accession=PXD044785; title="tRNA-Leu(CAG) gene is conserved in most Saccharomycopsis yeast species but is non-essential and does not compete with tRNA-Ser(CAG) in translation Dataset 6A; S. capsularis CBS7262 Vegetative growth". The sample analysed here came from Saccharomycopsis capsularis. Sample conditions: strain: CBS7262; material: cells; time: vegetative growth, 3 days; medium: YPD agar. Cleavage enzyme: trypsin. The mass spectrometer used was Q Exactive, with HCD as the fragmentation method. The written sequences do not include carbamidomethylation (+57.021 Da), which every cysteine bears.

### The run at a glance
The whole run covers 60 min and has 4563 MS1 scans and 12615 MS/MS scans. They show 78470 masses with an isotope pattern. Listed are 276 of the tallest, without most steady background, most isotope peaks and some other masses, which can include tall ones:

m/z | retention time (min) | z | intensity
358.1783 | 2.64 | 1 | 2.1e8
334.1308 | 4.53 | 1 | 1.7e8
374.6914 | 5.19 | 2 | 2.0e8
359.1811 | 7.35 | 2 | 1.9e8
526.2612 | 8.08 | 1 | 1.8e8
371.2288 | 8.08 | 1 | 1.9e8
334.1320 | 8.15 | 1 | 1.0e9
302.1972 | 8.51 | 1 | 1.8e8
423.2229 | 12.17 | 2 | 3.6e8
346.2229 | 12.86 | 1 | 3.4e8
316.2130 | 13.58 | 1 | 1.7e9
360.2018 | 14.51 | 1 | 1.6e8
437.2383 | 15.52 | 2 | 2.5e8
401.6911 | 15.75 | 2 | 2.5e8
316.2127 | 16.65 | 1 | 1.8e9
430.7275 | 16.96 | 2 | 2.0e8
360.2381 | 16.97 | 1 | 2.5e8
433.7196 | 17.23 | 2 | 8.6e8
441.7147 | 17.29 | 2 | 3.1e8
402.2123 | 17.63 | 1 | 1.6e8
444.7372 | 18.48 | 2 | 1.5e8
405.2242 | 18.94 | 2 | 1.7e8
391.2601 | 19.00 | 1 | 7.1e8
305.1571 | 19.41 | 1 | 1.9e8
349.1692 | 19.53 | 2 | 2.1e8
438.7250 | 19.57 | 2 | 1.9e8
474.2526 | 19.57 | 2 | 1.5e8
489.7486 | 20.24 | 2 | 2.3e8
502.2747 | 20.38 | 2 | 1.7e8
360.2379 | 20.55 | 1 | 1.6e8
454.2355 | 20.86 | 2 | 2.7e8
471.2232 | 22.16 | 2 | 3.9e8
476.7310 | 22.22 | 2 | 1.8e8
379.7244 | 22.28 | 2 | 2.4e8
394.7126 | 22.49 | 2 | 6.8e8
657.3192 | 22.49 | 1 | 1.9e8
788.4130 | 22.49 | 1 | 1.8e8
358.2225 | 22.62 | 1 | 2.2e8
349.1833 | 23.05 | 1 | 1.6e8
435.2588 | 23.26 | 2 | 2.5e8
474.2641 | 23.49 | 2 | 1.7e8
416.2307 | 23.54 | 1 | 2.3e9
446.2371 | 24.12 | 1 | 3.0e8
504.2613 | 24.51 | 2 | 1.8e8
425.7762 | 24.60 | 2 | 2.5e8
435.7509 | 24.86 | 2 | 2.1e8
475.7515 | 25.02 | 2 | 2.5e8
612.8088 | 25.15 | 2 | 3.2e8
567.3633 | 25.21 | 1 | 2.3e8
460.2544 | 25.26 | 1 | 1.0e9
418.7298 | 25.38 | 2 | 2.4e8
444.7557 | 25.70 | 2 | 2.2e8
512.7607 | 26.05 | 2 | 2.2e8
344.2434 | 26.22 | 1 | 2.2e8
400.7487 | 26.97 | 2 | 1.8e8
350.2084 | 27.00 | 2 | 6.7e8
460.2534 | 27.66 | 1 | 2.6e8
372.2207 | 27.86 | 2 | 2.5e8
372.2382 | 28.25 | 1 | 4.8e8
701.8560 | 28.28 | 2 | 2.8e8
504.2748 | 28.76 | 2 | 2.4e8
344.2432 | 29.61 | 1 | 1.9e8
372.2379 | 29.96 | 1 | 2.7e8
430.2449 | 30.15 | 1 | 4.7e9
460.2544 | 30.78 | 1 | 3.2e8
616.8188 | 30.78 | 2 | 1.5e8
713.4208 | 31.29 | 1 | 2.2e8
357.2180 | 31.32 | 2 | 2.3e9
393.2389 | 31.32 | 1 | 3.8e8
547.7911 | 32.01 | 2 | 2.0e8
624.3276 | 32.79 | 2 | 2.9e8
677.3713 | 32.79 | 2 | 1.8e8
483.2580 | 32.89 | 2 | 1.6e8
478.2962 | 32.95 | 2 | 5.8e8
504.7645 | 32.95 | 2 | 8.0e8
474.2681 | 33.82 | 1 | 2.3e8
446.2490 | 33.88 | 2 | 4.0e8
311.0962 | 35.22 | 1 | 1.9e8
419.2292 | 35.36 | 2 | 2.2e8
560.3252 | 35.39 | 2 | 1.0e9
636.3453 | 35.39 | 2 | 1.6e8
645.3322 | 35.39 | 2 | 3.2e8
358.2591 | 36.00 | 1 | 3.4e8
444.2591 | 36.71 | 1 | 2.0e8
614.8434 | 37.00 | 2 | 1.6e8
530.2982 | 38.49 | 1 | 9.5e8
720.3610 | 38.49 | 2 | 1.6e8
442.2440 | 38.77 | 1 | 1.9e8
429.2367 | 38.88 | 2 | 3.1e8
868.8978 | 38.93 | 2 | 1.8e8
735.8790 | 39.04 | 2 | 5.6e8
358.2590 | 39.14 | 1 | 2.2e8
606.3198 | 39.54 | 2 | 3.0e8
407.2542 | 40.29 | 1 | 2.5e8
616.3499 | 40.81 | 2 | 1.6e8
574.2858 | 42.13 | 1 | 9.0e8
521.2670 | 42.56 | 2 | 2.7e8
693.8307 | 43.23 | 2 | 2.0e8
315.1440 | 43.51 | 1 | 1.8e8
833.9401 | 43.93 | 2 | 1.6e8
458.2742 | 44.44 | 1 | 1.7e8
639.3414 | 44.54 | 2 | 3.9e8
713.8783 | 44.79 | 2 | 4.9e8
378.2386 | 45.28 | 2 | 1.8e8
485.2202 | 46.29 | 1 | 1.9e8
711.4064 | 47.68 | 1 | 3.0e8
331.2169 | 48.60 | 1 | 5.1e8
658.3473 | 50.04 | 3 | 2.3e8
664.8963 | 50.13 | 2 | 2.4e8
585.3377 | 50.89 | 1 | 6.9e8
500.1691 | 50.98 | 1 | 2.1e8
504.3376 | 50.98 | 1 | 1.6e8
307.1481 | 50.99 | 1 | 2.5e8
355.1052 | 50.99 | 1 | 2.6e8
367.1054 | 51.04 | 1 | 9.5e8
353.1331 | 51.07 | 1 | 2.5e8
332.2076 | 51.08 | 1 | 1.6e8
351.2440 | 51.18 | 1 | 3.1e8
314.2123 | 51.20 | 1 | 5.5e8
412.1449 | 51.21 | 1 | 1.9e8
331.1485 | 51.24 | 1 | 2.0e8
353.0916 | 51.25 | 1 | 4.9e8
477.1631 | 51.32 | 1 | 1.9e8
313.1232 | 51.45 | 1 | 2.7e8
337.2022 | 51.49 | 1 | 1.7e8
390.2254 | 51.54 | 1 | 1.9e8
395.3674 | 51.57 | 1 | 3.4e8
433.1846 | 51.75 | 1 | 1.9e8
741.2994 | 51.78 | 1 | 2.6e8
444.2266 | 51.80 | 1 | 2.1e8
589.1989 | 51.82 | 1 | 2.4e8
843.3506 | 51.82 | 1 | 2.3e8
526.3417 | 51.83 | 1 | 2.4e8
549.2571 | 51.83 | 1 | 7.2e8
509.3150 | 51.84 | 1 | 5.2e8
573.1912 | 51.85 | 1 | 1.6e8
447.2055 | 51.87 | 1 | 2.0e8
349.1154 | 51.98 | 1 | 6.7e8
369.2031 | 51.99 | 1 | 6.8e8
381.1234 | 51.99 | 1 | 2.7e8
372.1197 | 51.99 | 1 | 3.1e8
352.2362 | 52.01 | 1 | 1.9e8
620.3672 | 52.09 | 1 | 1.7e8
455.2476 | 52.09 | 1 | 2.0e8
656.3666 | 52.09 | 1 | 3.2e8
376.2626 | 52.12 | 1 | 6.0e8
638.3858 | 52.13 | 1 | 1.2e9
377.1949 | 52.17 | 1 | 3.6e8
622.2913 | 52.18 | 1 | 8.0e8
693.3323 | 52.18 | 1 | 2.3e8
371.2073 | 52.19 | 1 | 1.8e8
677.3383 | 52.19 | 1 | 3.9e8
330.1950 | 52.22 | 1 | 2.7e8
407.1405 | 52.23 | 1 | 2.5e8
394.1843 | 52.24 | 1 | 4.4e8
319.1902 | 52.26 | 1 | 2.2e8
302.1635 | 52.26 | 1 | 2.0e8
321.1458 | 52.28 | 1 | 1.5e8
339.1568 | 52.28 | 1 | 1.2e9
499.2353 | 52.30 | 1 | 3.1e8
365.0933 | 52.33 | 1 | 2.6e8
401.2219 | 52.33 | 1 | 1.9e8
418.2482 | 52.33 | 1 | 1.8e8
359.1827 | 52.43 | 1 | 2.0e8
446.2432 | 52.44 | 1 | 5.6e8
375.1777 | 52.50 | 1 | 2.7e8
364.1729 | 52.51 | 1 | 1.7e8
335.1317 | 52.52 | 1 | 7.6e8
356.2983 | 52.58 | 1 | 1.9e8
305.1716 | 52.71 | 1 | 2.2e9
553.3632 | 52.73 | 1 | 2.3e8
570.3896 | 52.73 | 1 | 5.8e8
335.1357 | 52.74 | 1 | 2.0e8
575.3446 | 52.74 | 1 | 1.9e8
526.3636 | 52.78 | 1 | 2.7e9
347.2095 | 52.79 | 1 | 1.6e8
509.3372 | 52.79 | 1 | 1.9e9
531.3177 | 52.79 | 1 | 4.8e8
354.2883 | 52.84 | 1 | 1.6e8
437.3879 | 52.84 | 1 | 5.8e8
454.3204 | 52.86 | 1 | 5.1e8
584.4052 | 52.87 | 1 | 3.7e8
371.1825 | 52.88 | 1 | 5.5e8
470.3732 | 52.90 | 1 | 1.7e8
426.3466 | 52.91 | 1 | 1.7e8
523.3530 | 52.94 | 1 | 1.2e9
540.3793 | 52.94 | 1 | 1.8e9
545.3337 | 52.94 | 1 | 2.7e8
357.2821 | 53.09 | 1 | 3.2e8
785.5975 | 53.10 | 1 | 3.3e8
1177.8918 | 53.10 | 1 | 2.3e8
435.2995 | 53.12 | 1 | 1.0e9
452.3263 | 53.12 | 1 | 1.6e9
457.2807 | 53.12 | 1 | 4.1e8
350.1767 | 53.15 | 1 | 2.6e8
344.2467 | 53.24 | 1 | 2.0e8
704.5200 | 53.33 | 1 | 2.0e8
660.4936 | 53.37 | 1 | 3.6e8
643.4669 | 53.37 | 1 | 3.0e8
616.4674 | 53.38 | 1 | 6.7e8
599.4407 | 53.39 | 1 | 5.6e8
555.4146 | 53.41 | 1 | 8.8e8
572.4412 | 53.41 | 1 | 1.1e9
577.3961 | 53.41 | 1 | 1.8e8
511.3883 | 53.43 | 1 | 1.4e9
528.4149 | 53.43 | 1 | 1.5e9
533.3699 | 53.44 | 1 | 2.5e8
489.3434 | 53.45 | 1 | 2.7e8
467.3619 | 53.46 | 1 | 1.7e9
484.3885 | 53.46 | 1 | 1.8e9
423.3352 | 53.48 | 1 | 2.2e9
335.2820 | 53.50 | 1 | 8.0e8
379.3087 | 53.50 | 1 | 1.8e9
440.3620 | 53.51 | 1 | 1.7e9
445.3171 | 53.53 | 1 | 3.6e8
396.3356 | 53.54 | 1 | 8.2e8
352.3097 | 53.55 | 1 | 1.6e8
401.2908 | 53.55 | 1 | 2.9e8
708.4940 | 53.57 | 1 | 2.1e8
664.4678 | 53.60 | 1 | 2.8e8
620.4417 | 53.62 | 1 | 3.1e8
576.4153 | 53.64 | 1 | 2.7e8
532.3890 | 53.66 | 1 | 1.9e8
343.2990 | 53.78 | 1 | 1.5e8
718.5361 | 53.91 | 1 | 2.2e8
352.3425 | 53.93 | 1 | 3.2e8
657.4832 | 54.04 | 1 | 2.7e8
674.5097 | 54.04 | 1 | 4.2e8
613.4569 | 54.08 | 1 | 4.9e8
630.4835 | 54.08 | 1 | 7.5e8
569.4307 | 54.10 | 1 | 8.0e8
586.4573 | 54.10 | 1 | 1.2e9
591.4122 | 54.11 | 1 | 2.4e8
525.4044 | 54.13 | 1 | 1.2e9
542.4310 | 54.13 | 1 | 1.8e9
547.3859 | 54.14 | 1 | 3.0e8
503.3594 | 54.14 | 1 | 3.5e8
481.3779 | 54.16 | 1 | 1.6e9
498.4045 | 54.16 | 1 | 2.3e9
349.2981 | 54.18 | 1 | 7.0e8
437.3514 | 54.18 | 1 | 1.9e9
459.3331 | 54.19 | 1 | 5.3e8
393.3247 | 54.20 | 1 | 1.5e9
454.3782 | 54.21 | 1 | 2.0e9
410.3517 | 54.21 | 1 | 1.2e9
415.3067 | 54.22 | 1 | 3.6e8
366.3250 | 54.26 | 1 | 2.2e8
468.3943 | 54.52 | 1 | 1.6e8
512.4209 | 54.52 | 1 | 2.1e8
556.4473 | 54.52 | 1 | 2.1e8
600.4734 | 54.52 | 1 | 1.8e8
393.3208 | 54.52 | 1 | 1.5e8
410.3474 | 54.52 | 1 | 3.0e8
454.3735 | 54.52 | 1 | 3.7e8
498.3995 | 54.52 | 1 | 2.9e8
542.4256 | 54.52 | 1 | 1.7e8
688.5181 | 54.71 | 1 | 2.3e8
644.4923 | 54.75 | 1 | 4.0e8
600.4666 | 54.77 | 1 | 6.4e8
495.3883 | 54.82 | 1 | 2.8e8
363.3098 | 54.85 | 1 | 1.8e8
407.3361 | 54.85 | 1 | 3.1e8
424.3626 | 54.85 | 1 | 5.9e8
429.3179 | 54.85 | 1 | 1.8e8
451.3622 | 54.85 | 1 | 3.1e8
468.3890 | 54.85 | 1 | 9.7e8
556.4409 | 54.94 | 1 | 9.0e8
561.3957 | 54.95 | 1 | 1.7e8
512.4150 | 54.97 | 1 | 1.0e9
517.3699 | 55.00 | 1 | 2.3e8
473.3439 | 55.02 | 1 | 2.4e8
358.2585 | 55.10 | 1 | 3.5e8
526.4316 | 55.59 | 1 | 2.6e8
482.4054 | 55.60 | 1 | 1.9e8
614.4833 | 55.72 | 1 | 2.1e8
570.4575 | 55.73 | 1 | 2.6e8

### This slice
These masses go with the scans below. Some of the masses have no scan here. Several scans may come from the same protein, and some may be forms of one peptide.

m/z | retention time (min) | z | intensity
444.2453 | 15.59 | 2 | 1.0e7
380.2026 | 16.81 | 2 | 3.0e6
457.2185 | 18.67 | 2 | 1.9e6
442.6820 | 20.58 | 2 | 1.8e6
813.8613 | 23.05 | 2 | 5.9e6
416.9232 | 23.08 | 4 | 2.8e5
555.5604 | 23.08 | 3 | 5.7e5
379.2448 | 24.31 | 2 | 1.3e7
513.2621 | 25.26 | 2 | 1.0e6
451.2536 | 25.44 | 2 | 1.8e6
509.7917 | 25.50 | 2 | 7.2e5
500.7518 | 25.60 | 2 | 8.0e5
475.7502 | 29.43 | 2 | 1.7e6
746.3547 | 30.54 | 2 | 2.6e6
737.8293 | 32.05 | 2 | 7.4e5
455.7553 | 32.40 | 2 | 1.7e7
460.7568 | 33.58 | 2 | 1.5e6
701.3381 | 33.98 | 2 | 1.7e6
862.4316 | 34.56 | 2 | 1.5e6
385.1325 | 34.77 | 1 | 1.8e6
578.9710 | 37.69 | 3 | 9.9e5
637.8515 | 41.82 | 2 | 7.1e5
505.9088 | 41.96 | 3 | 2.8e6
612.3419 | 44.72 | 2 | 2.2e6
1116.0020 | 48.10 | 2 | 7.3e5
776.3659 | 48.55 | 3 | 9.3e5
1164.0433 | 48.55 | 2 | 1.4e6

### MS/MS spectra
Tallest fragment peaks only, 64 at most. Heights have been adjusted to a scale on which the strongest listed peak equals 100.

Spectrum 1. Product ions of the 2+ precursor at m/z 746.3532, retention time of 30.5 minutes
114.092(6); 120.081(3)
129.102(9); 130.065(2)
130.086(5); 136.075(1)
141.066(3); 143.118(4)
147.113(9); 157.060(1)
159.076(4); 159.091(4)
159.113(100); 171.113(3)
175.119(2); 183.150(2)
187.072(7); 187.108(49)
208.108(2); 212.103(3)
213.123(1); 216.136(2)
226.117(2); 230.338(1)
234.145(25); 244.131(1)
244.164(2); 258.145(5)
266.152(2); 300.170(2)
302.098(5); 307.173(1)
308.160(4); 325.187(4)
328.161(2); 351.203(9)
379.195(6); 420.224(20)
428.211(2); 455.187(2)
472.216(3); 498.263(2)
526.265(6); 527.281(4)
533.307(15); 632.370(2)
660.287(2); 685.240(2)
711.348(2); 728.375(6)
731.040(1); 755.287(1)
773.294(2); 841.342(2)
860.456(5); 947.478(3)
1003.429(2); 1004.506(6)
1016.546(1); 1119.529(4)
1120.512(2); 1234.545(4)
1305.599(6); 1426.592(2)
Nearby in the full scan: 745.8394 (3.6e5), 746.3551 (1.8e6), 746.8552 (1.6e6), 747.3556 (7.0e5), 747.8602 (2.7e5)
What it could be:
#1 SVADDGSNNVIWSK (confident)
Source protein: Eukaryotic translation initiation factor 2A (DASC09_018660, A0AAV5QIN7, Saccharomycopsis crataegensis)
Fragment matches: y_1+ (147.113), y_2+ (234.145), y_3+ (420.224), y_4+ (533.307), y_5+ (632.370), y_7+ (860.456), y_8+ (947.478), y_9+ (1004.506), y_10+ (1119.529), y_11+ (1234.545), y_12+ (1305.599), b_2+ (187.108), b_3+ (258.145), y_1-H2O+ (129.102), y_1-NH3+ (130.086), y_2-H2O+ (216.136), a_2+ (159.113), int. VA-CO (143.118), int. AD-CO (159.076), int. VA (171.113), int. AD (187.072), int. IW (300.170), int. ADD (302.098), int. NNV (328.161), imm. W (159.091)

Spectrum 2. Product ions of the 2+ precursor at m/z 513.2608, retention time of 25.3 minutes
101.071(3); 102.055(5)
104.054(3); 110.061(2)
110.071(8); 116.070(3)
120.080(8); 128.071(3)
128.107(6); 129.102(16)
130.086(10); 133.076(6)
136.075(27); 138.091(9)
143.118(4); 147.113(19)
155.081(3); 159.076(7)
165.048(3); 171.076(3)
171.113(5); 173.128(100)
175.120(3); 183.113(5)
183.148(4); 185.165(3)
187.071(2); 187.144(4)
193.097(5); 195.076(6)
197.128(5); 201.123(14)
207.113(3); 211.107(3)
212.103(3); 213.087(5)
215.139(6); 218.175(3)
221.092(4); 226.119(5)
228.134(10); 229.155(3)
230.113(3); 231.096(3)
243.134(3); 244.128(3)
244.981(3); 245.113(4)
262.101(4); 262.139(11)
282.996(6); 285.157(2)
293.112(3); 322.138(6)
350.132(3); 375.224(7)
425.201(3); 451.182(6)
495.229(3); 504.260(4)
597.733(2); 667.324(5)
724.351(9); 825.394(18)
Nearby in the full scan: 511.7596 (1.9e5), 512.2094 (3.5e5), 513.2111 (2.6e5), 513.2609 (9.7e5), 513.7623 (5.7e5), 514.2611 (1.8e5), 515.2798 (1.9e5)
What it could be:
#1 SITGYELDK (confident)
Source protein: GPI-anchor transamidase subunit (DASC09_020430, A0AAV5QIX4, Saccharomycopsis crataegensis)
Fragment matches: y_1+ (147.113), y_2+ (262.139), y_3+ (375.224), y_4+ (504.260), y_5+ (667.324), y_6+ (724.351), y_7+ (825.394), b_2+ (201.123), y_1-H2O+ (129.102), y_1-NH3+ (130.086), y_2-H2O+ (244.128), y_2-NH3+ (245.113), b_2-H2O+ (183.113), a_2+ (173.128), int. TG (159.076), int. IT-CO (187.144), int. GY-CO (193.097), int. IT-H2O (197.128), int. IT (215.139), int. GY (221.092), int. EL (243.134), int. YE (293.112), int. TGY (322.138), int. GYE (350.132), int. TGYE (451.182), imm. E (102.055), imm. Y (136.075)

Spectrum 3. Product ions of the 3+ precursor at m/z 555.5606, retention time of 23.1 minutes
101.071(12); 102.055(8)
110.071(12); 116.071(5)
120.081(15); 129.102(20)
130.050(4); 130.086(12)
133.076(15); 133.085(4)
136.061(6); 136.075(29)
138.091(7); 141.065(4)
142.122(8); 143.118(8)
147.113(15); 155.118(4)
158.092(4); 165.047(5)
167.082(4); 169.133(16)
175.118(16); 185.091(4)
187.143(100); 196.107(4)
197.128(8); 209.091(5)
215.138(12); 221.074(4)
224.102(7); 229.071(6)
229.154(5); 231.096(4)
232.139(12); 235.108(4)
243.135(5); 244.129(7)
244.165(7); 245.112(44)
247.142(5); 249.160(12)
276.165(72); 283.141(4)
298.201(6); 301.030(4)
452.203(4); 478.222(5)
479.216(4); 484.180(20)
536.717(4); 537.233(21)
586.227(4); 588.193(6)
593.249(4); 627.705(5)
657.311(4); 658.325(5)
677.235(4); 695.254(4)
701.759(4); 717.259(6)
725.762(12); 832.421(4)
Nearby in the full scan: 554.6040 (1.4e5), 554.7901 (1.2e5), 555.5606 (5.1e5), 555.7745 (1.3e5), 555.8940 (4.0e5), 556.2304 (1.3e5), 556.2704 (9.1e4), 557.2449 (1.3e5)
What it could be:
#1 TIPVGYSSNDDSDTR and a calcium ion in place of two protons (+37.947 Da), position not fixed by the fragments (probable)
Source protein: 1,3-beta-glucanosyltransferase (DASC09_025890, A0AAV5QLE5, Saccharomycopsis crataegensis)
Fragment matches: y_1+ (175.118), y_2+ (276.165), y_4+ (478.222), y_5+ (593.249), y_11++ (627.705), y_12++ (677.235), y_13++ (725.762), y_13+++ (484.180), b_2+ (215.138), y_1-NH3+ (158.092), y_13-NH3++ (717.259), b_2-H2O+ (197.128), a_2+ (187.143), imm. Y (136.075)

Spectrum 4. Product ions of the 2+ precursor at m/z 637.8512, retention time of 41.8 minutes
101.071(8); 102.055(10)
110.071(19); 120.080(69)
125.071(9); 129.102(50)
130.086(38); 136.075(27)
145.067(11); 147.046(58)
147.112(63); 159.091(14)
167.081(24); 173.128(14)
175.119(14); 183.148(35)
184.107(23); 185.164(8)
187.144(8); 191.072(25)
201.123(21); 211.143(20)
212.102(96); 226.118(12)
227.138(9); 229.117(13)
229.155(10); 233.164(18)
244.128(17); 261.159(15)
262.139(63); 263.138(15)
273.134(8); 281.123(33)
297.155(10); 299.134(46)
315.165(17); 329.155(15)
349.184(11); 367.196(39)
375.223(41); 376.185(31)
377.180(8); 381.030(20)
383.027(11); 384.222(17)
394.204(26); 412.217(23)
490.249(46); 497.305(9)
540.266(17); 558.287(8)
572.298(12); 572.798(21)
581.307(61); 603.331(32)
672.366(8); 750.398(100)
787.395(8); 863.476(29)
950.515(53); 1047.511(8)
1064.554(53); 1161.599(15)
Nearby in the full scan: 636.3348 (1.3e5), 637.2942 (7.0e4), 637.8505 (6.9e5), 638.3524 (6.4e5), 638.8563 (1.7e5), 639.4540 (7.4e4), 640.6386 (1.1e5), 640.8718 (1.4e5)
What it could be:
#1 IPNSIFIDIDK (confident)
Source protein: Thiosulfate sulfurtransferase (DASC09_054430, A0AAV5QT71, Saccharomycopsis crataegensis)
Fragment matches: y_1+ (147.112), y_2+ (262.139), y_3+ (375.223), y_4+ (490.249), y_5+ (603.331), y_6+ (750.398), y_7+ (863.476), y_8+ (950.515), y_9+ (1064.554), y_10+ (1161.599), y_10++ (581.307), b_2+ (211.143), b_4+ (412.217), b_6+ (672.366), y_1-H2O+ (129.102), y_1-NH3+ (130.086), y_2-H2O+ (244.128), y_10-H2O++ (572.298), y_10-NH3++ (572.798), b_4-H2O+ (394.204), a_2+ (183.148), a_4+ (384.222), int. SI-CO (173.128), int. PN-CO (184.107), int. SI (201.123), int. PN (212.102), int. ID (229.117), int. IF-CO (233.164), int. IF (261.159), int. PNS-H2O (281.123), int. NSI-H2O (297.155), int. PNS (299.134), int. NSI (315.165), int. FID (376.185), imm. F (120.080)

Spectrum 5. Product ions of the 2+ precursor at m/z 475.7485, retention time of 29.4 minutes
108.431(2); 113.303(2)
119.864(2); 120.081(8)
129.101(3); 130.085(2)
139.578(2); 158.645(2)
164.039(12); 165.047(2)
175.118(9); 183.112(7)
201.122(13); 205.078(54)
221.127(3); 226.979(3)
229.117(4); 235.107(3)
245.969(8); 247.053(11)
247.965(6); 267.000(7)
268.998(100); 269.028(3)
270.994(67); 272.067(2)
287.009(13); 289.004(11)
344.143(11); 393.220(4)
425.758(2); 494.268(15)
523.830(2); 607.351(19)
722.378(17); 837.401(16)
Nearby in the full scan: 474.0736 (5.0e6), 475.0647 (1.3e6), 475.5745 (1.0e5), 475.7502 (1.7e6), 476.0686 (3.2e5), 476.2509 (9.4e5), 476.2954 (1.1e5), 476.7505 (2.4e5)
What it could be:
#1 IDDITFAR (confident)
Source protein: T-complex protein 1 subunit delta (DASC09_012760, A0AAV5QGW1, Saccharomycopsis crataegensis)
Fragment matches: y_1+ (175.118), y_3+ (393.220), y_4+ (494.268), y_5+ (607.351), y_6+ (722.378), y_7+ (837.401), b_2+ (229.117), b_3+ (344.143), a_2+ (201.122), imm. F (120.081)

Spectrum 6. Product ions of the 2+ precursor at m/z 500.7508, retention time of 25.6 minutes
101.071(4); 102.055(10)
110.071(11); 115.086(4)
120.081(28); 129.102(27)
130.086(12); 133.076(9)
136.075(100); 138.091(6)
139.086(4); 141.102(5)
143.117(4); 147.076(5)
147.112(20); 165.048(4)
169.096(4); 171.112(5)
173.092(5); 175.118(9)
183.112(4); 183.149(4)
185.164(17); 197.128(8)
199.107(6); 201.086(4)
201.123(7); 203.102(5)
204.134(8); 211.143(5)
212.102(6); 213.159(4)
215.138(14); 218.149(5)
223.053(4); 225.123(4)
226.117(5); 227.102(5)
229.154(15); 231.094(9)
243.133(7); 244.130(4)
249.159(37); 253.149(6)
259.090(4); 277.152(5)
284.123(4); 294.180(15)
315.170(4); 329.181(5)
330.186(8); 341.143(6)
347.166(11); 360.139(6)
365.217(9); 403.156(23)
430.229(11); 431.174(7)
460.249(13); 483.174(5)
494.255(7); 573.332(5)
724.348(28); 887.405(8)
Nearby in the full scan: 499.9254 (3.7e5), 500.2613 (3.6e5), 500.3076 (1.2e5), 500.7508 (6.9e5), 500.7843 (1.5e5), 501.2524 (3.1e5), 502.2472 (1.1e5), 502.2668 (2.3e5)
What it could be:
#1 LYTEEAFK (confident)
Source protein: RNA helicase (DASC09_039900, A0AAV5QQW8, Saccharomycopsis crataegensis)
Fragment matches: y_1+ (147.112), y_2+ (294.180), y_3+ (365.217), y_4+ (494.255), y_6+ (724.348), y_7+ (887.405), b_2+ (277.152), y_1-H2O+ (129.102), y_1-NH3+ (130.086), a_2+ (249.159), int. EA-CO (173.092), int. EA (201.086), int. TE-CO (203.102), int. TE (231.094), int. EE (259.090), int. TEE (360.139), int. TEEA (431.174), imm. E (102.055), imm. F (120.081), imm. Y (136.075)

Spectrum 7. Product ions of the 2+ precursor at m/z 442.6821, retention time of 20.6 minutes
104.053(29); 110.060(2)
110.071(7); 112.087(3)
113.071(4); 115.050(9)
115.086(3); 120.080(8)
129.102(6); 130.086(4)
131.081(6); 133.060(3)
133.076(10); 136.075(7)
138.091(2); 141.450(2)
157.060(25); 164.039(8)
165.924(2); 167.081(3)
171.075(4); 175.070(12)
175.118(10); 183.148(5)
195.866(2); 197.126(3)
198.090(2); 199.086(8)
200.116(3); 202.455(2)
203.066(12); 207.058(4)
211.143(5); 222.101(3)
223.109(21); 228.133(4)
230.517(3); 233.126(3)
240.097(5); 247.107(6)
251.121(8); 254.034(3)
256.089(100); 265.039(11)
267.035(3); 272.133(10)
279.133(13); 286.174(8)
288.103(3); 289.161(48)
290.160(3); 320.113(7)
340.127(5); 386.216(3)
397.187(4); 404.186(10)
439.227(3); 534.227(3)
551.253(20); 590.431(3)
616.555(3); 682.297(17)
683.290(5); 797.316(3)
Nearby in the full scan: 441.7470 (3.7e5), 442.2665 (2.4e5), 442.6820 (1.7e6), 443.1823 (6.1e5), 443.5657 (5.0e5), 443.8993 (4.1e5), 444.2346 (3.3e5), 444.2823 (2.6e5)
What it could be:
#1 SDMFDNR (confident)
Source protein: Translation termination factor eRF1 (DASC09_043100, A0AAV5QPW8, Saccharomycopsis crataegensis)
Fragment matches: y_1+ (175.118), y_2+ (289.161), y_3+ (404.186), y_4+ (551.253), y_5+ (682.297), y_6+ (797.316), b_2+ (203.066), y_2-NH3+ (272.133), y_4-NH3+ (534.227), a_2+ (175.070), imm. M (104.053), imm. R-NH3 (112.087), imm. F (120.080)

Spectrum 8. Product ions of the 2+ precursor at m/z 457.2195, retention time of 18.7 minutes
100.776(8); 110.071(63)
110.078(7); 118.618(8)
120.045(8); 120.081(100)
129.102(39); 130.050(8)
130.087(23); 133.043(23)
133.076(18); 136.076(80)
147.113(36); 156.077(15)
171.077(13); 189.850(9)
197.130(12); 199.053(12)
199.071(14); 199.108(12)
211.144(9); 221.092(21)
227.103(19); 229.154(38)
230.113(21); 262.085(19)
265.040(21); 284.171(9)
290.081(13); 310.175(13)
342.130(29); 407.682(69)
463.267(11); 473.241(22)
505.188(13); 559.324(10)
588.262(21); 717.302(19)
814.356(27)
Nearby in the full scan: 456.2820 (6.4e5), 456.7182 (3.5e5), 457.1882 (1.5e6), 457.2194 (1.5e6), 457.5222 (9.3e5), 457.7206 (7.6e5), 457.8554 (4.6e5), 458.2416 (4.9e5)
What it could be:
#1 VPEDYYK (confident)
Source protein: 26S proteasome regulatory subunit RPN1 (DASC09_015400, A0AAV5QI99, Saccharomycopsis crataegensis)
Fragment matches: y_1+ (147.113), y_2+ (310.175), y_3+ (473.241), y_4+ (588.262), y_5+ (717.302), y_6+ (814.356), y_6++ (407.682), b_2+ (197.130), y_1-H2O+ (129.102), y_1-NH3+ (130.087), int. PED (342.130), int. PEDY (505.188), imm. Y (136.076)

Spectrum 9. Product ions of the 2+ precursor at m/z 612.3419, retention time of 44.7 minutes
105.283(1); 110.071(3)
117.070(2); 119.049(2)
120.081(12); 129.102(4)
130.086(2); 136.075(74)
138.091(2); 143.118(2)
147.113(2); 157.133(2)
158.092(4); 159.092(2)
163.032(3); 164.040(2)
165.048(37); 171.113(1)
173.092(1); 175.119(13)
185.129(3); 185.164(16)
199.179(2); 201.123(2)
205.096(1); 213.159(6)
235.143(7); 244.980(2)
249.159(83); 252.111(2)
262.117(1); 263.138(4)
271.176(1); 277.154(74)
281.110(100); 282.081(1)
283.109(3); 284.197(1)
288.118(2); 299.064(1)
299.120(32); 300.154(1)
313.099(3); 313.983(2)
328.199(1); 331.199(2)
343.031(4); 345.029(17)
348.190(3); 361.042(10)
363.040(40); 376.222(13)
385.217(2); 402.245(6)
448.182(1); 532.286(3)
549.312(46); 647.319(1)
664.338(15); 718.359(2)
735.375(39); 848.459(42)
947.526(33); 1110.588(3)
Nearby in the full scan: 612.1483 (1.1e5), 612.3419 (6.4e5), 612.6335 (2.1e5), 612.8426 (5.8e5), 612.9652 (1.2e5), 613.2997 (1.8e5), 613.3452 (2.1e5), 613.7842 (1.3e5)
What it could be: no confident match

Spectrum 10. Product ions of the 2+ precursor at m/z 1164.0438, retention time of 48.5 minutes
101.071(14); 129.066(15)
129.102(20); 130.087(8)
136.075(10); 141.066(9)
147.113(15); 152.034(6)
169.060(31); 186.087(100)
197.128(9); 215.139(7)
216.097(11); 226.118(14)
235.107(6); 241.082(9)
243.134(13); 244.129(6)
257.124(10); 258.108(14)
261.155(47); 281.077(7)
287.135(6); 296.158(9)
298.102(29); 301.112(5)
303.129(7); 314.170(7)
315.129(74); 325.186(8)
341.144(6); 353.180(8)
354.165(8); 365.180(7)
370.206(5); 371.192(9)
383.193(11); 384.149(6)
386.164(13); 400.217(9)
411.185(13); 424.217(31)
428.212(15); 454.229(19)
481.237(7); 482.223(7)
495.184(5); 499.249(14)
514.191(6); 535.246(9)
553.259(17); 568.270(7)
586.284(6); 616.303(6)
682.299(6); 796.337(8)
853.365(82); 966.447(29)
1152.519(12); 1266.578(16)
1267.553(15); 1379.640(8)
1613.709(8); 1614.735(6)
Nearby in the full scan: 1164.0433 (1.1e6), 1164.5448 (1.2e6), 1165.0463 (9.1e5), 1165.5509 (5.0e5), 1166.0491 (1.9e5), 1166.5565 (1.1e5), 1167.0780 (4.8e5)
What it could be:
#1 GQELASQSFINWIGNEEYNK (confident)
Source protein: Phosphomannomutase (DASC09_009370, A0AAV5QFT5, Saccharomycopsis crataegensis)
Fragment matches: y_1+ (147.113), y_2+ (261.155), y_3+ (424.217), y_4+ (553.259), y_5+ (682.299), y_6+ (796.337), y_7+ (853.365), y_8+ (966.447), y_9+ (1152.519), y_10+ (1266.578), y_11+ (1379.640), b_2+ (186.087), b_3+ (315.129), b_4+ (428.212), b_5+ (499.249), b_6+ (586.284), y_1-H2O+ (129.102), y_1-NH3+ (130.087), y_2-NH3+ (244.129), y_4-H2O+ (535.246), b_2-NH3+ (169.060), b_3-NH3+ (298.102), b_4-NH3+ (411.185), b_5-H2O+ (481.237), b_5-NH3+ (482.223), b_6-H2O+ (568.270), a_3+ (287.135), a_4+ (400.217), int. EL-CO (215.139), int. SQ (216.097), int. SF (235.107), int. EL (243.134), int. QE (258.108), int. ELA-H2O (296.158), int. GNE (301.112), int. SQS (303.129), int. ELA (314.170), int. QEL-H2O (353.180), int. QEL (371.192), imm. Q (101.071), imm. Y (136.075)

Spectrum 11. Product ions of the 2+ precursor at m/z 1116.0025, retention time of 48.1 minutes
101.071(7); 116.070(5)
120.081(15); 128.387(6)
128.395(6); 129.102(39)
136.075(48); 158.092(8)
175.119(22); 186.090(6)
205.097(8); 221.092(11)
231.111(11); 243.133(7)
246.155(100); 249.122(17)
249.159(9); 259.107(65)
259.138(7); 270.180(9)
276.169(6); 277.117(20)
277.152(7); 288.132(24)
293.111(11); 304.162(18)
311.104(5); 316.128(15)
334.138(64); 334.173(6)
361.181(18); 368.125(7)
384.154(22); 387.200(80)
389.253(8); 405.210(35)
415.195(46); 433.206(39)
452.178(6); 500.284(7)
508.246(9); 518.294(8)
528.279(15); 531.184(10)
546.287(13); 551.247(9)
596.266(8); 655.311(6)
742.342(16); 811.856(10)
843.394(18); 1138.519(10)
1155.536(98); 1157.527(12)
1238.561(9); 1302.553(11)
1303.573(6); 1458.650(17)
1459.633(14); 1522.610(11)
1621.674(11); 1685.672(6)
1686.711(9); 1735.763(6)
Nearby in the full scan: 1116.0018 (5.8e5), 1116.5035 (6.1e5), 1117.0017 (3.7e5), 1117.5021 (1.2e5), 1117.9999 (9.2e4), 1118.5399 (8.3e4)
What it could be:
#1 EFGVIYGYM(+15.99)PSQTSFFDAR (confident)
Source protein: Eukaryotic translation initiation factor 2A (DASC09_018660, A0AAV5QIN7, Saccharomycopsis crataegensis)
Fragment matches: y_1+ (175.119), y_2+ (246.155), y_3+ (361.181), y_4+ (508.246), y_5+ (655.311), y_6+ (742.342), y_7+ (843.394), y_10+ (1155.536), b_2+ (277.117), b_3+ (334.138), b_4+ (433.206), b_5+ (546.287), y_1-NH3+ (158.092), y_10-NH3+ (1138.519), y_13-CH4SO+ (1458.650), b_2-H2O+ (259.107), b_3-H2O+ (316.128), b_4-H2O+ (415.195), b_5-H2O+ (528.279), a_2+ (249.122), a_4+ (405.210), a_5+ (518.294), int. FG (205.097), int. YG (221.092), int. IY-CO (249.159), int. GVI (270.180), int. IY (277.152), int. FGV (304.162), int. YM(+15.99) (311.104), int. IYG (334.173), int. GYM(+15.99) (368.125), int. YGY (384.154), int. YGYM(+15.99) (531.184), imm. Q (101.071), imm. F (120.081), imm. Y (136.075)

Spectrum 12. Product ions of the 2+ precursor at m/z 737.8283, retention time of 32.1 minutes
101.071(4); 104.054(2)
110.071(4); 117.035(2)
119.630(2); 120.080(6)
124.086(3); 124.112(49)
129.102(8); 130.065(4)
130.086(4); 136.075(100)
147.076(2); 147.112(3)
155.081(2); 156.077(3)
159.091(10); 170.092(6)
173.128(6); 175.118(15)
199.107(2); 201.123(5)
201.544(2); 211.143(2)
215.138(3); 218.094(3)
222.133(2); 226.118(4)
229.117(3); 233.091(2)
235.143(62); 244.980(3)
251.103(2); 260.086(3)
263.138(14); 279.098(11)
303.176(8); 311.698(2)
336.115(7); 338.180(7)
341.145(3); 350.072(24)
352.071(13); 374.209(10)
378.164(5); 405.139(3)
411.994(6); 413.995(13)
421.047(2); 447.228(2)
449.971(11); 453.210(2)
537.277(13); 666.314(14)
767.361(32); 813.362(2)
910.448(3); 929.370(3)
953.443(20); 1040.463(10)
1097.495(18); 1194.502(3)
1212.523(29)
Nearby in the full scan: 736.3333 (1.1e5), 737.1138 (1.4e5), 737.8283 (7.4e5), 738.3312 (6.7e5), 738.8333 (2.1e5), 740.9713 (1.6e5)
What it could be:
#1 VYDGSWTEYAQR (confident)
Source protein: Thiosulfate sulfurtransferase (DASC09_054430, A0AAV5QT71, Saccharomycopsis crataegensis)
Fragment matches: y_1+ (175.118), y_2+ (303.176), y_3+ (374.209), y_4+ (537.277), y_5+ (666.314), y_6+ (767.361), y_7+ (953.443), y_9+ (1097.495), y_10+ (1212.523), b_2+ (263.138), b_3+ (378.164), y_10-H2O+ (1194.502), a_2+ (235.143), int. YD-CO (251.103), int. DGS (260.086), int. YD (279.098), int. YDG (336.115), imm. Q (101.071), imm. Y (136.075), imm. W (159.091)

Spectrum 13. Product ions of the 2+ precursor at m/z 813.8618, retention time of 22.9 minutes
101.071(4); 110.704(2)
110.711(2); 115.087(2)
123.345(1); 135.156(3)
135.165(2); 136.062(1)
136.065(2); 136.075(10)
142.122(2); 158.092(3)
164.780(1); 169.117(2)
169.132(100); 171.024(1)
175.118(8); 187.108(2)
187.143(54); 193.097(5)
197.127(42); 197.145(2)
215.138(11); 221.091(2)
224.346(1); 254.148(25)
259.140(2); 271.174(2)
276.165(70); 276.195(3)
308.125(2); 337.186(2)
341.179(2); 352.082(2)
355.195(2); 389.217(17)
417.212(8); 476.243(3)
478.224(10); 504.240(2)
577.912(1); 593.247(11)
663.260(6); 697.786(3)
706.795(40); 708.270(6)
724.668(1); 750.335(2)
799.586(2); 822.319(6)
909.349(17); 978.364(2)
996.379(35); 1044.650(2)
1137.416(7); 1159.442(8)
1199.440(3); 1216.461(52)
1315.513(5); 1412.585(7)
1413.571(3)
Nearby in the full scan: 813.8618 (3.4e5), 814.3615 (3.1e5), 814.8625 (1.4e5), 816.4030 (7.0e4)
Against scan 3, this peptide measures about 37.95 Da lighter. The peaks in common include scan 3's b_2+, y_1+, y_2+, y_4+ and y_5+. Moved by the same mass, divided by the ion's charge: that scan's y_13++ to 706.795.
What it could be:
#1 TIPVGYSSNDDSDTR (confident)
Source protein: 1,3-beta-glucanosyltransferase (DASC09_025890, A0AAV5QLE5, Saccharomycopsis crataegensis)
Fragment matches: y_1+ (175.118), y_2+ (276.165), y_4+ (478.224), y_5+ (593.247), y_6+ (708.270), y_7+ (822.319), y_8+ (909.349), y_9+ (996.379), y_10+ (1159.442), y_11+ (1216.461), y_13+ (1412.585), y_13++ (706.795), b_2+ (215.138), y_1-NH3+ (158.092), y_2-NH3+ (259.140), y_9-H2O+ (978.364), y_11-NH3+ (1199.440), y_13-H2O++ (697.786), b_2-H2O+ (197.127), a_2+ (187.143), int. GY-CO (193.097), int. GY (221.091), int. PVG (254.148), int. GYS (308.125), int. PVGY (417.212), int. PVGYS (504.240), imm. Y (136.075)

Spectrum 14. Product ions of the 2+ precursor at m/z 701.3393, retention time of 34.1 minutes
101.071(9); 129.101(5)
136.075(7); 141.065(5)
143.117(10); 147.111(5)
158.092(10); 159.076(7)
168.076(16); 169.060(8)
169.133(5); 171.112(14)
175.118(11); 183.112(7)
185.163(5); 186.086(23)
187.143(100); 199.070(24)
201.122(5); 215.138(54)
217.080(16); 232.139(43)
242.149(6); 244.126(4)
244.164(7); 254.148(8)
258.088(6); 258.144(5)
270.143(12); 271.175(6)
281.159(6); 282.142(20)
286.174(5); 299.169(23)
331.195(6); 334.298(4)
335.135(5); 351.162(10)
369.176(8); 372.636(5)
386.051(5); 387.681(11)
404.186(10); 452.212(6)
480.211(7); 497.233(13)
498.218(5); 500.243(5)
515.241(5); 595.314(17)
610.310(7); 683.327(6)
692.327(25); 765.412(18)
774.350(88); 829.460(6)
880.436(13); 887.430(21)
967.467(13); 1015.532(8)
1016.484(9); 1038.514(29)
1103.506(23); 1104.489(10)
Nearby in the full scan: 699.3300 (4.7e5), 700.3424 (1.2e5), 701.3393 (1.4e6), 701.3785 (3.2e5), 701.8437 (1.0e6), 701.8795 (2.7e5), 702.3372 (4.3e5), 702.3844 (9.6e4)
What it could be:
#1 QGISELPCIGDGR (confident)
Source protein: Dihydroxy-acid dehydratase (DASC09_054400, A0AAV5QU43, Saccharomycopsis crataegensis)
Fragment matches: y_1+ (175.118), y_2+ (232.139), y_4+ (404.186), y_7+ (774.350), y_7++ (387.681), y_8+ (887.430), y_9+ (1016.484), y_10+ (1103.506), b_2+ (186.086), b_3+ (299.169), b_5+ (515.241), y_5-NH3+ (500.243), b_2-H2O+ (168.076), b_2-NH3+ (169.060), b_3-H2O+ (281.159), b_3-NH3+ (282.142), b_4-NH3+ (369.176), b_5-H2O+ (497.233), b_5-NH3+ (498.218), b_6-H2O+ (610.310), a_1+ (101.071), a_2+ (158.092), a_3+ (271.175), precursor-H2O++ (692.327), int. GI-CO (143.117), int. GI (171.112), int. IS-H2O (183.112), int. SE-H2O (199.070), int. IS (201.122), int. SE (217.080), int. PC (258.088), int. GIS (258.144)

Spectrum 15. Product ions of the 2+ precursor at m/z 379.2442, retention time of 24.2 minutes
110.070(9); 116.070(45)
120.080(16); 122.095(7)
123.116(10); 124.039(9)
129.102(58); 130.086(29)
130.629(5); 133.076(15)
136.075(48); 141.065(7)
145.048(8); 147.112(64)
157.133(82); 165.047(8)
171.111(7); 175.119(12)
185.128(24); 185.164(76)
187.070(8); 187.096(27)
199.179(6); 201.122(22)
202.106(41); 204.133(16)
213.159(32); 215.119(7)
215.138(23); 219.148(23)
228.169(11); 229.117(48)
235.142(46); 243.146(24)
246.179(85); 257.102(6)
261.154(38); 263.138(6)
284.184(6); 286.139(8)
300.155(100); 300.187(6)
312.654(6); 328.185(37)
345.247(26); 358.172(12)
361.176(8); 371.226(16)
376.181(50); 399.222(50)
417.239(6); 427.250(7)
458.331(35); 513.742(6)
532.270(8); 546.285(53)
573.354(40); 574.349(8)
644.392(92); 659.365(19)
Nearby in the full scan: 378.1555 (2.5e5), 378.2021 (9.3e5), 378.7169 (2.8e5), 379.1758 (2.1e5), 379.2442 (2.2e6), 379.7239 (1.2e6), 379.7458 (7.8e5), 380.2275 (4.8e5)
What it could be:
#1 IADLVVK (confident)
Source protein: Ssz1 protein (DASC09_049550, A0AAV5QRT9, Saccharomycopsis crataegensis)
Fragment matches: y_1+ (147.112), y_2+ (246.179), y_3+ (345.247), y_4+ (458.331), y_5+ (573.354), y_6+ (644.392), b_2+ (185.128), b_3+ (300.155), y_1-H2O+ (129.102), y_1-NH3+ (130.086), y_2-H2O+ (228.169), a_2+ (157.133), int. DLV (328.185), int. ADLV (399.222), int. DLVV (427.250)

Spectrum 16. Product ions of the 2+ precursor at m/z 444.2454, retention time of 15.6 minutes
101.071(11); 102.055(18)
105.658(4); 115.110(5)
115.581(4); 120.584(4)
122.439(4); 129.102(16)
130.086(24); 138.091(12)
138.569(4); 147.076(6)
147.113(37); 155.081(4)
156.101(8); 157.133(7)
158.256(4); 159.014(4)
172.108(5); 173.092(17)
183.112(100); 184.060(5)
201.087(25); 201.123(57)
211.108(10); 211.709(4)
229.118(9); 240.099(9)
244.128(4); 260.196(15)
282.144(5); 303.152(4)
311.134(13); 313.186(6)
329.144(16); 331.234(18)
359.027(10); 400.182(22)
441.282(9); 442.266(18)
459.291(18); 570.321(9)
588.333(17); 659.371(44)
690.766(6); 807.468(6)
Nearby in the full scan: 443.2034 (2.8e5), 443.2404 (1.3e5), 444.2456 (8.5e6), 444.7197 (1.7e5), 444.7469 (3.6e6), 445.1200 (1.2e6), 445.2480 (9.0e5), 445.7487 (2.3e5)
What it could be:
#1 EVAEQALK (confident)
Source protein: Sterol 24-C-methyltransferase (DASC09_052710, A0AAV5QTA8, Saccharomycopsis crataegensis)
Fragment matches: y_1+ (147.113), y_2+ (260.196), y_3+ (331.234), y_4+ (459.291), y_5+ (588.333), y_6+ (659.371), b_2+ (229.118), y_1-H2O+ (129.102), y_1-NH3+ (130.086), y_4-H2O+ (441.282), y_4-NH3+ (442.266), y_5-H2O+ (570.321), b_2-H2O+ (211.108), b_3-H2O+ (282.144), a_1+ (102.055), a_2+ (201.123), int. AE-CO (173.092), int. AE (201.087), int. AEQ-H2O (311.134), int. QAL (313.186), int. AEQ (329.144), int. AEQA (400.182), imm. Q (101.071)

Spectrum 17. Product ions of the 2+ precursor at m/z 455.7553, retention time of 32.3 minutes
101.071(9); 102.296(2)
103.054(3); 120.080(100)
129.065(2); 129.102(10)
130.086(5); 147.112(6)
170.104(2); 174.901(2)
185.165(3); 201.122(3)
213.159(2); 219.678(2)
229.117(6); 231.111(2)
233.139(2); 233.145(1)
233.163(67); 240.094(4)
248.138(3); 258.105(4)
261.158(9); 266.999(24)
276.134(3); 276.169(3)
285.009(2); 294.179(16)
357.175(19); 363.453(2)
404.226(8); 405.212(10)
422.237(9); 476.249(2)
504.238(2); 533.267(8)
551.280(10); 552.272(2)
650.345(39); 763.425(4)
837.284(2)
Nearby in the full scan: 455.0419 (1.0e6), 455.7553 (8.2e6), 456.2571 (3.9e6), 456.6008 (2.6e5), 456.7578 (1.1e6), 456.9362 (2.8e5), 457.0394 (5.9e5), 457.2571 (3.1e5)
What it could be:
#1 FIVEQFK (confident)
Source protein: Hsp70 family ATPase (DASC09_040250, A0AAV5QP65, Saccharomycopsis crataegensis)
Fragment matches: y_1+ (147.112), y_2+ (294.179), y_3+ (422.237), y_4+ (551.280), y_5+ (650.345), y_6+ (763.425), b_2+ (261.158), y_1-H2O+ (129.102), y_1-NH3+ (130.086), y_2-H2O+ (276.169), y_3-H2O+ (404.226), y_3-NH3+ (405.212), y_4-H2O+ (533.267), a_2+ (233.163), int. IV-CO (185.165), int. VE-CO (201.122), int. IV (213.159), int. VE (229.117), int. QF-CO (248.138), int. EQ (258.105), int. QF (276.134), int. VEQ (357.175), imm. Q (101.071), imm. F (120.080)

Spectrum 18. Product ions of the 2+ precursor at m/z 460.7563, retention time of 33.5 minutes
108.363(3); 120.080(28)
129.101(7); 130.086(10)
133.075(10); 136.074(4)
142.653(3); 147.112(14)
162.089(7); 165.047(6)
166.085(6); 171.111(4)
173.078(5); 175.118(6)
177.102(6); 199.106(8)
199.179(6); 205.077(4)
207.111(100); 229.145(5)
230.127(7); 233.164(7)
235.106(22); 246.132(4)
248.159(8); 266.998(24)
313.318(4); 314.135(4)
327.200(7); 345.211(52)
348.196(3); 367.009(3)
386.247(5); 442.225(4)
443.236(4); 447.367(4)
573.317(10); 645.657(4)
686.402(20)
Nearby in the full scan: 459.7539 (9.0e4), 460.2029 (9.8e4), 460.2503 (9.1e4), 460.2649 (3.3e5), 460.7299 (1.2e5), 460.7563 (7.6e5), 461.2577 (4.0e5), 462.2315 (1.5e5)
What it could be:
#1 SFLIDPTK (probable)
Source protein: FACT complex subunit (DASC09_006630, A0AAV5QF15, Saccharomycopsis crataegensis)
Fragment matches: y_1+ (147.112), y_2+ (248.159), y_3+ (345.211), y_5+ (573.317), y_6+ (686.402), b_2+ (235.106), y_1-H2O+ (129.101), y_1-NH3+ (130.086), y_3-H2O+ (327.200), y_4-H2O+ (442.225), a_2+ (207.111), int. PT-CO (171.111), int. PT (199.106), imm. F (120.080)

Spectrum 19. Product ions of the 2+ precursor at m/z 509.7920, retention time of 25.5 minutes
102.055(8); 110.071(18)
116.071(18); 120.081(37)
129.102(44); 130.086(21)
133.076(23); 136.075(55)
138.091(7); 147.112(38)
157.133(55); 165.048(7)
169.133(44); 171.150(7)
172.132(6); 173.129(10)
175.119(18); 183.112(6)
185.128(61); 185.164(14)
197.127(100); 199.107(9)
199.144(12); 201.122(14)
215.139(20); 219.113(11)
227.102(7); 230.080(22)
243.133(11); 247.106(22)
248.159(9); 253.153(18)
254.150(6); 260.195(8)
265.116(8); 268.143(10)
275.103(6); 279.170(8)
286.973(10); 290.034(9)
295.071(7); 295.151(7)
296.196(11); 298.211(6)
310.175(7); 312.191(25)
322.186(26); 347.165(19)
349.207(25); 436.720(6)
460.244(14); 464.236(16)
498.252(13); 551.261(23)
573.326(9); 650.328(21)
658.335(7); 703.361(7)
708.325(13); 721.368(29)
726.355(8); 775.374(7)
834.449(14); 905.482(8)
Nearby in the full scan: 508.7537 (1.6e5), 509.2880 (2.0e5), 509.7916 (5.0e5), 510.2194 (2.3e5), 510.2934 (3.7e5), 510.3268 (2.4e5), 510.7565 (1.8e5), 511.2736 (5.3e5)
What it could be:
#1 LALAVSN(+0.98)TTK (confident)
Source protein: Ribosomal eL28/Mak16 domain-containing protein (DASC09_021570, A0AAV5QJP6, Saccharomycopsis crataegensis)
Fragment matches: y_1+ (147.112), y_2+ (248.159), y_3+ (349.207), y_4+ (464.236), y_5+ (551.261), y_6+ (650.328), y_7+ (721.368), y_8+ (834.449), y_9+ (905.482), b_2+ (185.128), b_3+ (298.211), y_1-H2O+ (129.102), y_1-NH3+ (130.086), y_7-H2O+ (703.361), a_2+ (157.133)

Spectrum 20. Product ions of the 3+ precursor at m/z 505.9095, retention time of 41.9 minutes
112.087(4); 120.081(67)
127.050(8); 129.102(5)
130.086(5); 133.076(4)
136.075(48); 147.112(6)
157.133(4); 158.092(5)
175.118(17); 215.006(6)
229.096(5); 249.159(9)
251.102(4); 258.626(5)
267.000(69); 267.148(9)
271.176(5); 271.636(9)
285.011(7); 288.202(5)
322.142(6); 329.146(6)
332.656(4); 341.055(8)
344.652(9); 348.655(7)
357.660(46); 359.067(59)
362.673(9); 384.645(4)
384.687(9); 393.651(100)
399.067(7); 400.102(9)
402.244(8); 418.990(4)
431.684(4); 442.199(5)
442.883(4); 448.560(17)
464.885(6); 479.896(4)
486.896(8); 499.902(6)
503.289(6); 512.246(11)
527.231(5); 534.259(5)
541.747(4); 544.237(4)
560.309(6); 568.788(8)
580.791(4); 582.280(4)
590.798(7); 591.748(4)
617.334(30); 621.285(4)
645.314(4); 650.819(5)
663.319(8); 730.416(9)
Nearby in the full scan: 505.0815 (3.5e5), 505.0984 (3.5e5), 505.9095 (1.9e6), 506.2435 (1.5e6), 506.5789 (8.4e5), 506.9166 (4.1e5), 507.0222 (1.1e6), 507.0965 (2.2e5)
What it could be:
#1 GDYLAIDLGGTNLR + a potassium ion in place of a proton (+37.956 Da) (site open) (probable)
Source protein: Phosphotransferase (DASC09_051840, A0AAV5QTM5, Saccharomycopsis crataegensis)
Fragment matches: y_1+ (175.118), y_2+ (288.202), y_3+ (402.244), y_4+ (503.289), y_5+ (560.309), y_6+ (617.334), y_7+ (730.416), y_8++ (442.199), y_10++ (534.259), y_11++ (590.798), y_12+++ (448.560), y_1-NH3+ (158.092), y_2-NH3+ (271.176), y_11-NH3++ (582.280), y_12-H2O++ (663.319), precursor-H2O+++ (499.902), imm. R-NH3 (112.087), imm. Y (136.075)

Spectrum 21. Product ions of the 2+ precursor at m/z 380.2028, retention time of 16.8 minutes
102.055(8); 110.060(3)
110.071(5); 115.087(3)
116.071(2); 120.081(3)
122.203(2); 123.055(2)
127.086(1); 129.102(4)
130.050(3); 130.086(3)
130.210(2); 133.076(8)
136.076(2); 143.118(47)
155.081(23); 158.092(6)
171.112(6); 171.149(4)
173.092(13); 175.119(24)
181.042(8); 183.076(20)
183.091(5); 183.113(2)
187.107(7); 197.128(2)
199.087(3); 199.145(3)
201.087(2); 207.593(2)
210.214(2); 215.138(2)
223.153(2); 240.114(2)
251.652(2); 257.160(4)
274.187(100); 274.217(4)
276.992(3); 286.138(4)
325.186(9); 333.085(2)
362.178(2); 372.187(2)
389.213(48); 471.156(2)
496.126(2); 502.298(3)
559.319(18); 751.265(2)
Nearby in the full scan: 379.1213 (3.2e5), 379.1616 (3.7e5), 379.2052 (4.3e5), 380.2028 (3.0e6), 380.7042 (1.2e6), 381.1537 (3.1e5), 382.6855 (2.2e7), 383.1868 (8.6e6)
What it could be:
#1 EAGIDVR (confident)
Source protein: Methionine aminopeptidase 2 (MAP2, A0AAV5QMR3, Saccharomycopsis crataegensis)
Fragment matches: y_1+ (175.119), y_2+ (274.187), y_3+ (389.213), y_4+ (502.298), y_4++ (251.652), y_5+ (559.319), b_2+ (201.087), y_1-NH3+ (158.092), y_2-NH3+ (257.160), y_3-NH3+ (372.187), b_2-H2O+ (183.076), a_1+ (102.055), a_2+ (173.092), int. GI-CO (143.118), int. GI (171.112), int. GID (286.138)

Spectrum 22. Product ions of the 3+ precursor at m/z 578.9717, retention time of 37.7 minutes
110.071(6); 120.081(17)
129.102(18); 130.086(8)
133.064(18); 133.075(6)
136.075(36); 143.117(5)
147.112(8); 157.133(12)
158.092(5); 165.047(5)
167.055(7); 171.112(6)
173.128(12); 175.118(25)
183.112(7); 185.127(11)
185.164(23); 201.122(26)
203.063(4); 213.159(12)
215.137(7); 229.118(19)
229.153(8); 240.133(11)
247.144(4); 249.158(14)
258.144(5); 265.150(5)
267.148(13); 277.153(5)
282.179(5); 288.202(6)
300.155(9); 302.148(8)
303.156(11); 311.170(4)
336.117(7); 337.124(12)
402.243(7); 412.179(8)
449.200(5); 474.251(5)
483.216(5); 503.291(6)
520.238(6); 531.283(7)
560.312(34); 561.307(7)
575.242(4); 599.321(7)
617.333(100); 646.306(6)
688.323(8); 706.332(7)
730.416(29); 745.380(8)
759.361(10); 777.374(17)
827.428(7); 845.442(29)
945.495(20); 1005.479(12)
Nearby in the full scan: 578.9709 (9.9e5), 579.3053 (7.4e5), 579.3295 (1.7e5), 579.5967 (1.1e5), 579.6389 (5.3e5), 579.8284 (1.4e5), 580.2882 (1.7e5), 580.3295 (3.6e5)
Compared with scan 20, the neutral mass is about 219.19 Da heavier. The peaks in common include scan 20's y_1+, y_2+, y_3+, y_4+, y_5+, y_6+ and y_7+.
What it could be:
#1 EKGDYLAIDLGGTNLR (confident)
Source protein: Phosphotransferase (DASC09_051840, A0AAV5QTM5, Saccharomycopsis crataegensis)
Fragment matches: y_1+ (175.118), y_2+ (288.202), y_3+ (402.243), y_4+ (503.291), y_5+ (560.312), y_6+ (617.333), y_7+ (730.416), y_8+ (845.442), y_13+++ (474.251), b_2+ (258.144), b_6+ (706.332), b_7+ (777.374), b_9+ (1005.479), y_1-NH3+ (158.092), y_6-H2O+ (599.321), y_8-H2O+ (827.428), b_2-H2O+ (240.133), b_4-H2O+ (412.179), b_5-H2O+ (575.242), b_6-H2O+ (688.323), b_7-H2O+ (759.361), int. LG-CO (143.117), int. LA-CO (157.133), int. LG (171.112), int. LA (185.127), int. ID-CO (201.122), int. ID (229.118), int. YL-CO (249.158), int. YL (277.153), int. AID (300.155), int. GDY (336.117), int. GDYL (449.200), imm. Y (136.075)

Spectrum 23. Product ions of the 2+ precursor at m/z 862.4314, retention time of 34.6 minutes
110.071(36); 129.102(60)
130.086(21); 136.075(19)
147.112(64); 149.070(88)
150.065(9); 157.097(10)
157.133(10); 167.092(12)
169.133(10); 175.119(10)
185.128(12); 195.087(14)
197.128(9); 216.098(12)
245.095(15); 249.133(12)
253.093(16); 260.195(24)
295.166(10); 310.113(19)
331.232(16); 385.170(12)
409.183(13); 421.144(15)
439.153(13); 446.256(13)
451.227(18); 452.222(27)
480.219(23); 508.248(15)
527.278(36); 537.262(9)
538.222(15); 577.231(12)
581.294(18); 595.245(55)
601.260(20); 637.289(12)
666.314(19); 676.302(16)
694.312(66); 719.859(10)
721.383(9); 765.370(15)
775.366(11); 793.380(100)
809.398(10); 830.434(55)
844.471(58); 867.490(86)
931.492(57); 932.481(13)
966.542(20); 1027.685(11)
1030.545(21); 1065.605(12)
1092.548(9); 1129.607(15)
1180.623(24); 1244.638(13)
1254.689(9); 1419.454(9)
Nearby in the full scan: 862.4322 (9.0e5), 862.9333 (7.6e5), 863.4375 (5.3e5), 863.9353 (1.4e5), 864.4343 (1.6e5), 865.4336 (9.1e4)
What it could be:
#1 GVEGHDVVPM(+15.99)LQKALD (probable)
Source protein: Phosphotransferase (DASC09_051840, A0AAV5QTM5, Saccharomycopsis crataegensis)
Fragment matches: y_4+ (446.256), y_8+ (931.492), y_9+ (1030.545), y_10+ (1129.607), y_11+ (1244.638), y_13++ (719.859), b_2+ (157.097), b_5+ (480.219), b_6+ (595.245), b_7+ (694.312), b_8+ (793.380), y_8-CH4SO+ (867.490), b_6-H2O+ (577.231), b_7-H2O+ (676.302), b_8-H2O+ (775.366), a_2+ (129.102), a_5+ (452.222), a_7+ (666.314), precursor-CH4SO++ (830.434), int. GHD (310.113), int. GHDV (409.183), int. EGHD (439.153), int. HDVV (451.227), imm. H (110.071)

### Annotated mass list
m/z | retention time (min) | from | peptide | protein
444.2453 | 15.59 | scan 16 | EVAEQALK | Sterol 24-C-methyltransferase (A0AAV5QTA8)
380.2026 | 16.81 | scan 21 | EAGIDVR | MAP2
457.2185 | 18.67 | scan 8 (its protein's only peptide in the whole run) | VPEDYYK | 26S proteasome regulatory subunit RPN1 (A0AAV5QI99) (rests on one peptide)
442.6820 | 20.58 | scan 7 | SDMFDNR | Translation termination factor eRF1 (A0AAV5QPW8)
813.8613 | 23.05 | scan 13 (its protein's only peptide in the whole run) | TIPVGYSSNDDSDTR | 1,3-beta-glucanosyltransferase (A0AAV5QLE5) (rests on one peptide)
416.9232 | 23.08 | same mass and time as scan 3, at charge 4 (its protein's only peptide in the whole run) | TIPVGYSSNDDSDTR with a calcium ion in place of two protons (+37.947 Da); the site is not settled | 1,3-beta-glucanosyltransferase (A0AAV5QLE5) (rests on one peptide)
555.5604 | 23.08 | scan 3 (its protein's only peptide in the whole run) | TIPVGYSSNDDSDTR and a calcium ion in place of two protons (+37.947 Da), position not fixed by the fragments | 1,3-beta-glucanosyltransferase (A0AAV5QLE5) (rests on one peptide)
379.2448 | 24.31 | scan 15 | IADLVVK | Ssz1 protein (A0AAV5QRT9)
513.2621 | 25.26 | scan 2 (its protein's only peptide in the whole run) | SITGYELDK | GPI-anchor transamidase subunit (A0AAV5QIX4) (rests on one peptide)
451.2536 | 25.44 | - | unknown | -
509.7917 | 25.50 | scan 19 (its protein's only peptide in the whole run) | LALAVSN(+0.98)TTK | Ribosomal eL28/Mak16 domain-containing protein (A0AAV5QJP6) (rests on one peptide)
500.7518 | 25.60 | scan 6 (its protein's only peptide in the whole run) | LYTEEAFK | RNA helicase (A0AAV5QQW8) (rests on one peptide)
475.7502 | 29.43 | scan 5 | IDDITFAR | T-complex protein 1 subunit delta (A0AAV5QGW1)
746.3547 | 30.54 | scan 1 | SVADDGSNNVIWSK | Eukaryotic translation initiation factor 2A (A0AAV5QIN7)
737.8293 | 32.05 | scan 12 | VYDGSWTEYAQR | Thiosulfate sulfurtransferase (A0AAV5QT71)
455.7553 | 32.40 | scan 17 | FIVEQFK | Hsp70 family ATPase (A0AAV5QP65)
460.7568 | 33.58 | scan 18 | SFLIDPTK | FACT complex subunit (A0AAV5QF15)
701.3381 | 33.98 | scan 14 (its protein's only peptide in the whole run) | QGISELPCIGDGR | Dihydroxy-acid dehydratase (A0AAV5QU43) (rests on one peptide)
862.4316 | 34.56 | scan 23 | GVEGHDVVPM(+15.99)LQKALD | Phosphotransferase (A0AAV5QTM5)
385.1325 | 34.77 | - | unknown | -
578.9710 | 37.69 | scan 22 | EKGDYLAIDLGGTNLR | Phosphotransferase (A0AAV5QTM5)
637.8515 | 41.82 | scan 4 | IPNSIFIDIDK | Thiosulfate sulfurtransferase (A0AAV5QT71)
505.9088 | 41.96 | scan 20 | GDYLAIDLGGTNLR with a potassium ion in place of a proton (+37.956 Da) (unlocalised) | Phosphotransferase (A0AAV5QTM5)
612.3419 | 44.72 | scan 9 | unknown | -
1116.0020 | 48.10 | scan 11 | EFGVIYGYM(+15.99)PSQTSFFDAR | Eukaryotic translation initiation factor 2A (A0AAV5QIN7)
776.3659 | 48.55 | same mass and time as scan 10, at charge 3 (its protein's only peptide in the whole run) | GQELASQSFINWIGNEEYNK | Phosphomannomutase (A0AAV5QFT5) (rests on one peptide)
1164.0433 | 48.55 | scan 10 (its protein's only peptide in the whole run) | GQELASQSFINWIGNEEYNK | Phosphomannomutase (A0AAV5QFT5) (rests on one peptide)

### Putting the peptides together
- Scans 1 and 11: 2 peptides of Eukaryotic translation initiation factor 2A (DASC09_018660, A0AAV5QIN7, Saccharomycopsis crataegensis). These scans cover residues 97-110 and 294-312 of its 623 residues.
- Scans 4 and 12: 2 peptides of Thiosulfate sulfurtransferase (DASC09_054430, A0AAV5QT71, Saccharomycopsis crataegensis). These scans cover residues 52-62 and 278-289 of its 298 residues.
- Scans 20, 22 and 23: 3 peptides of Phosphotransferase (DASC09_051840, A0AAV5QTM5, Saccharomycopsis crataegensis). These scans cover residues 78-93 and 181-196 of its 483 residues.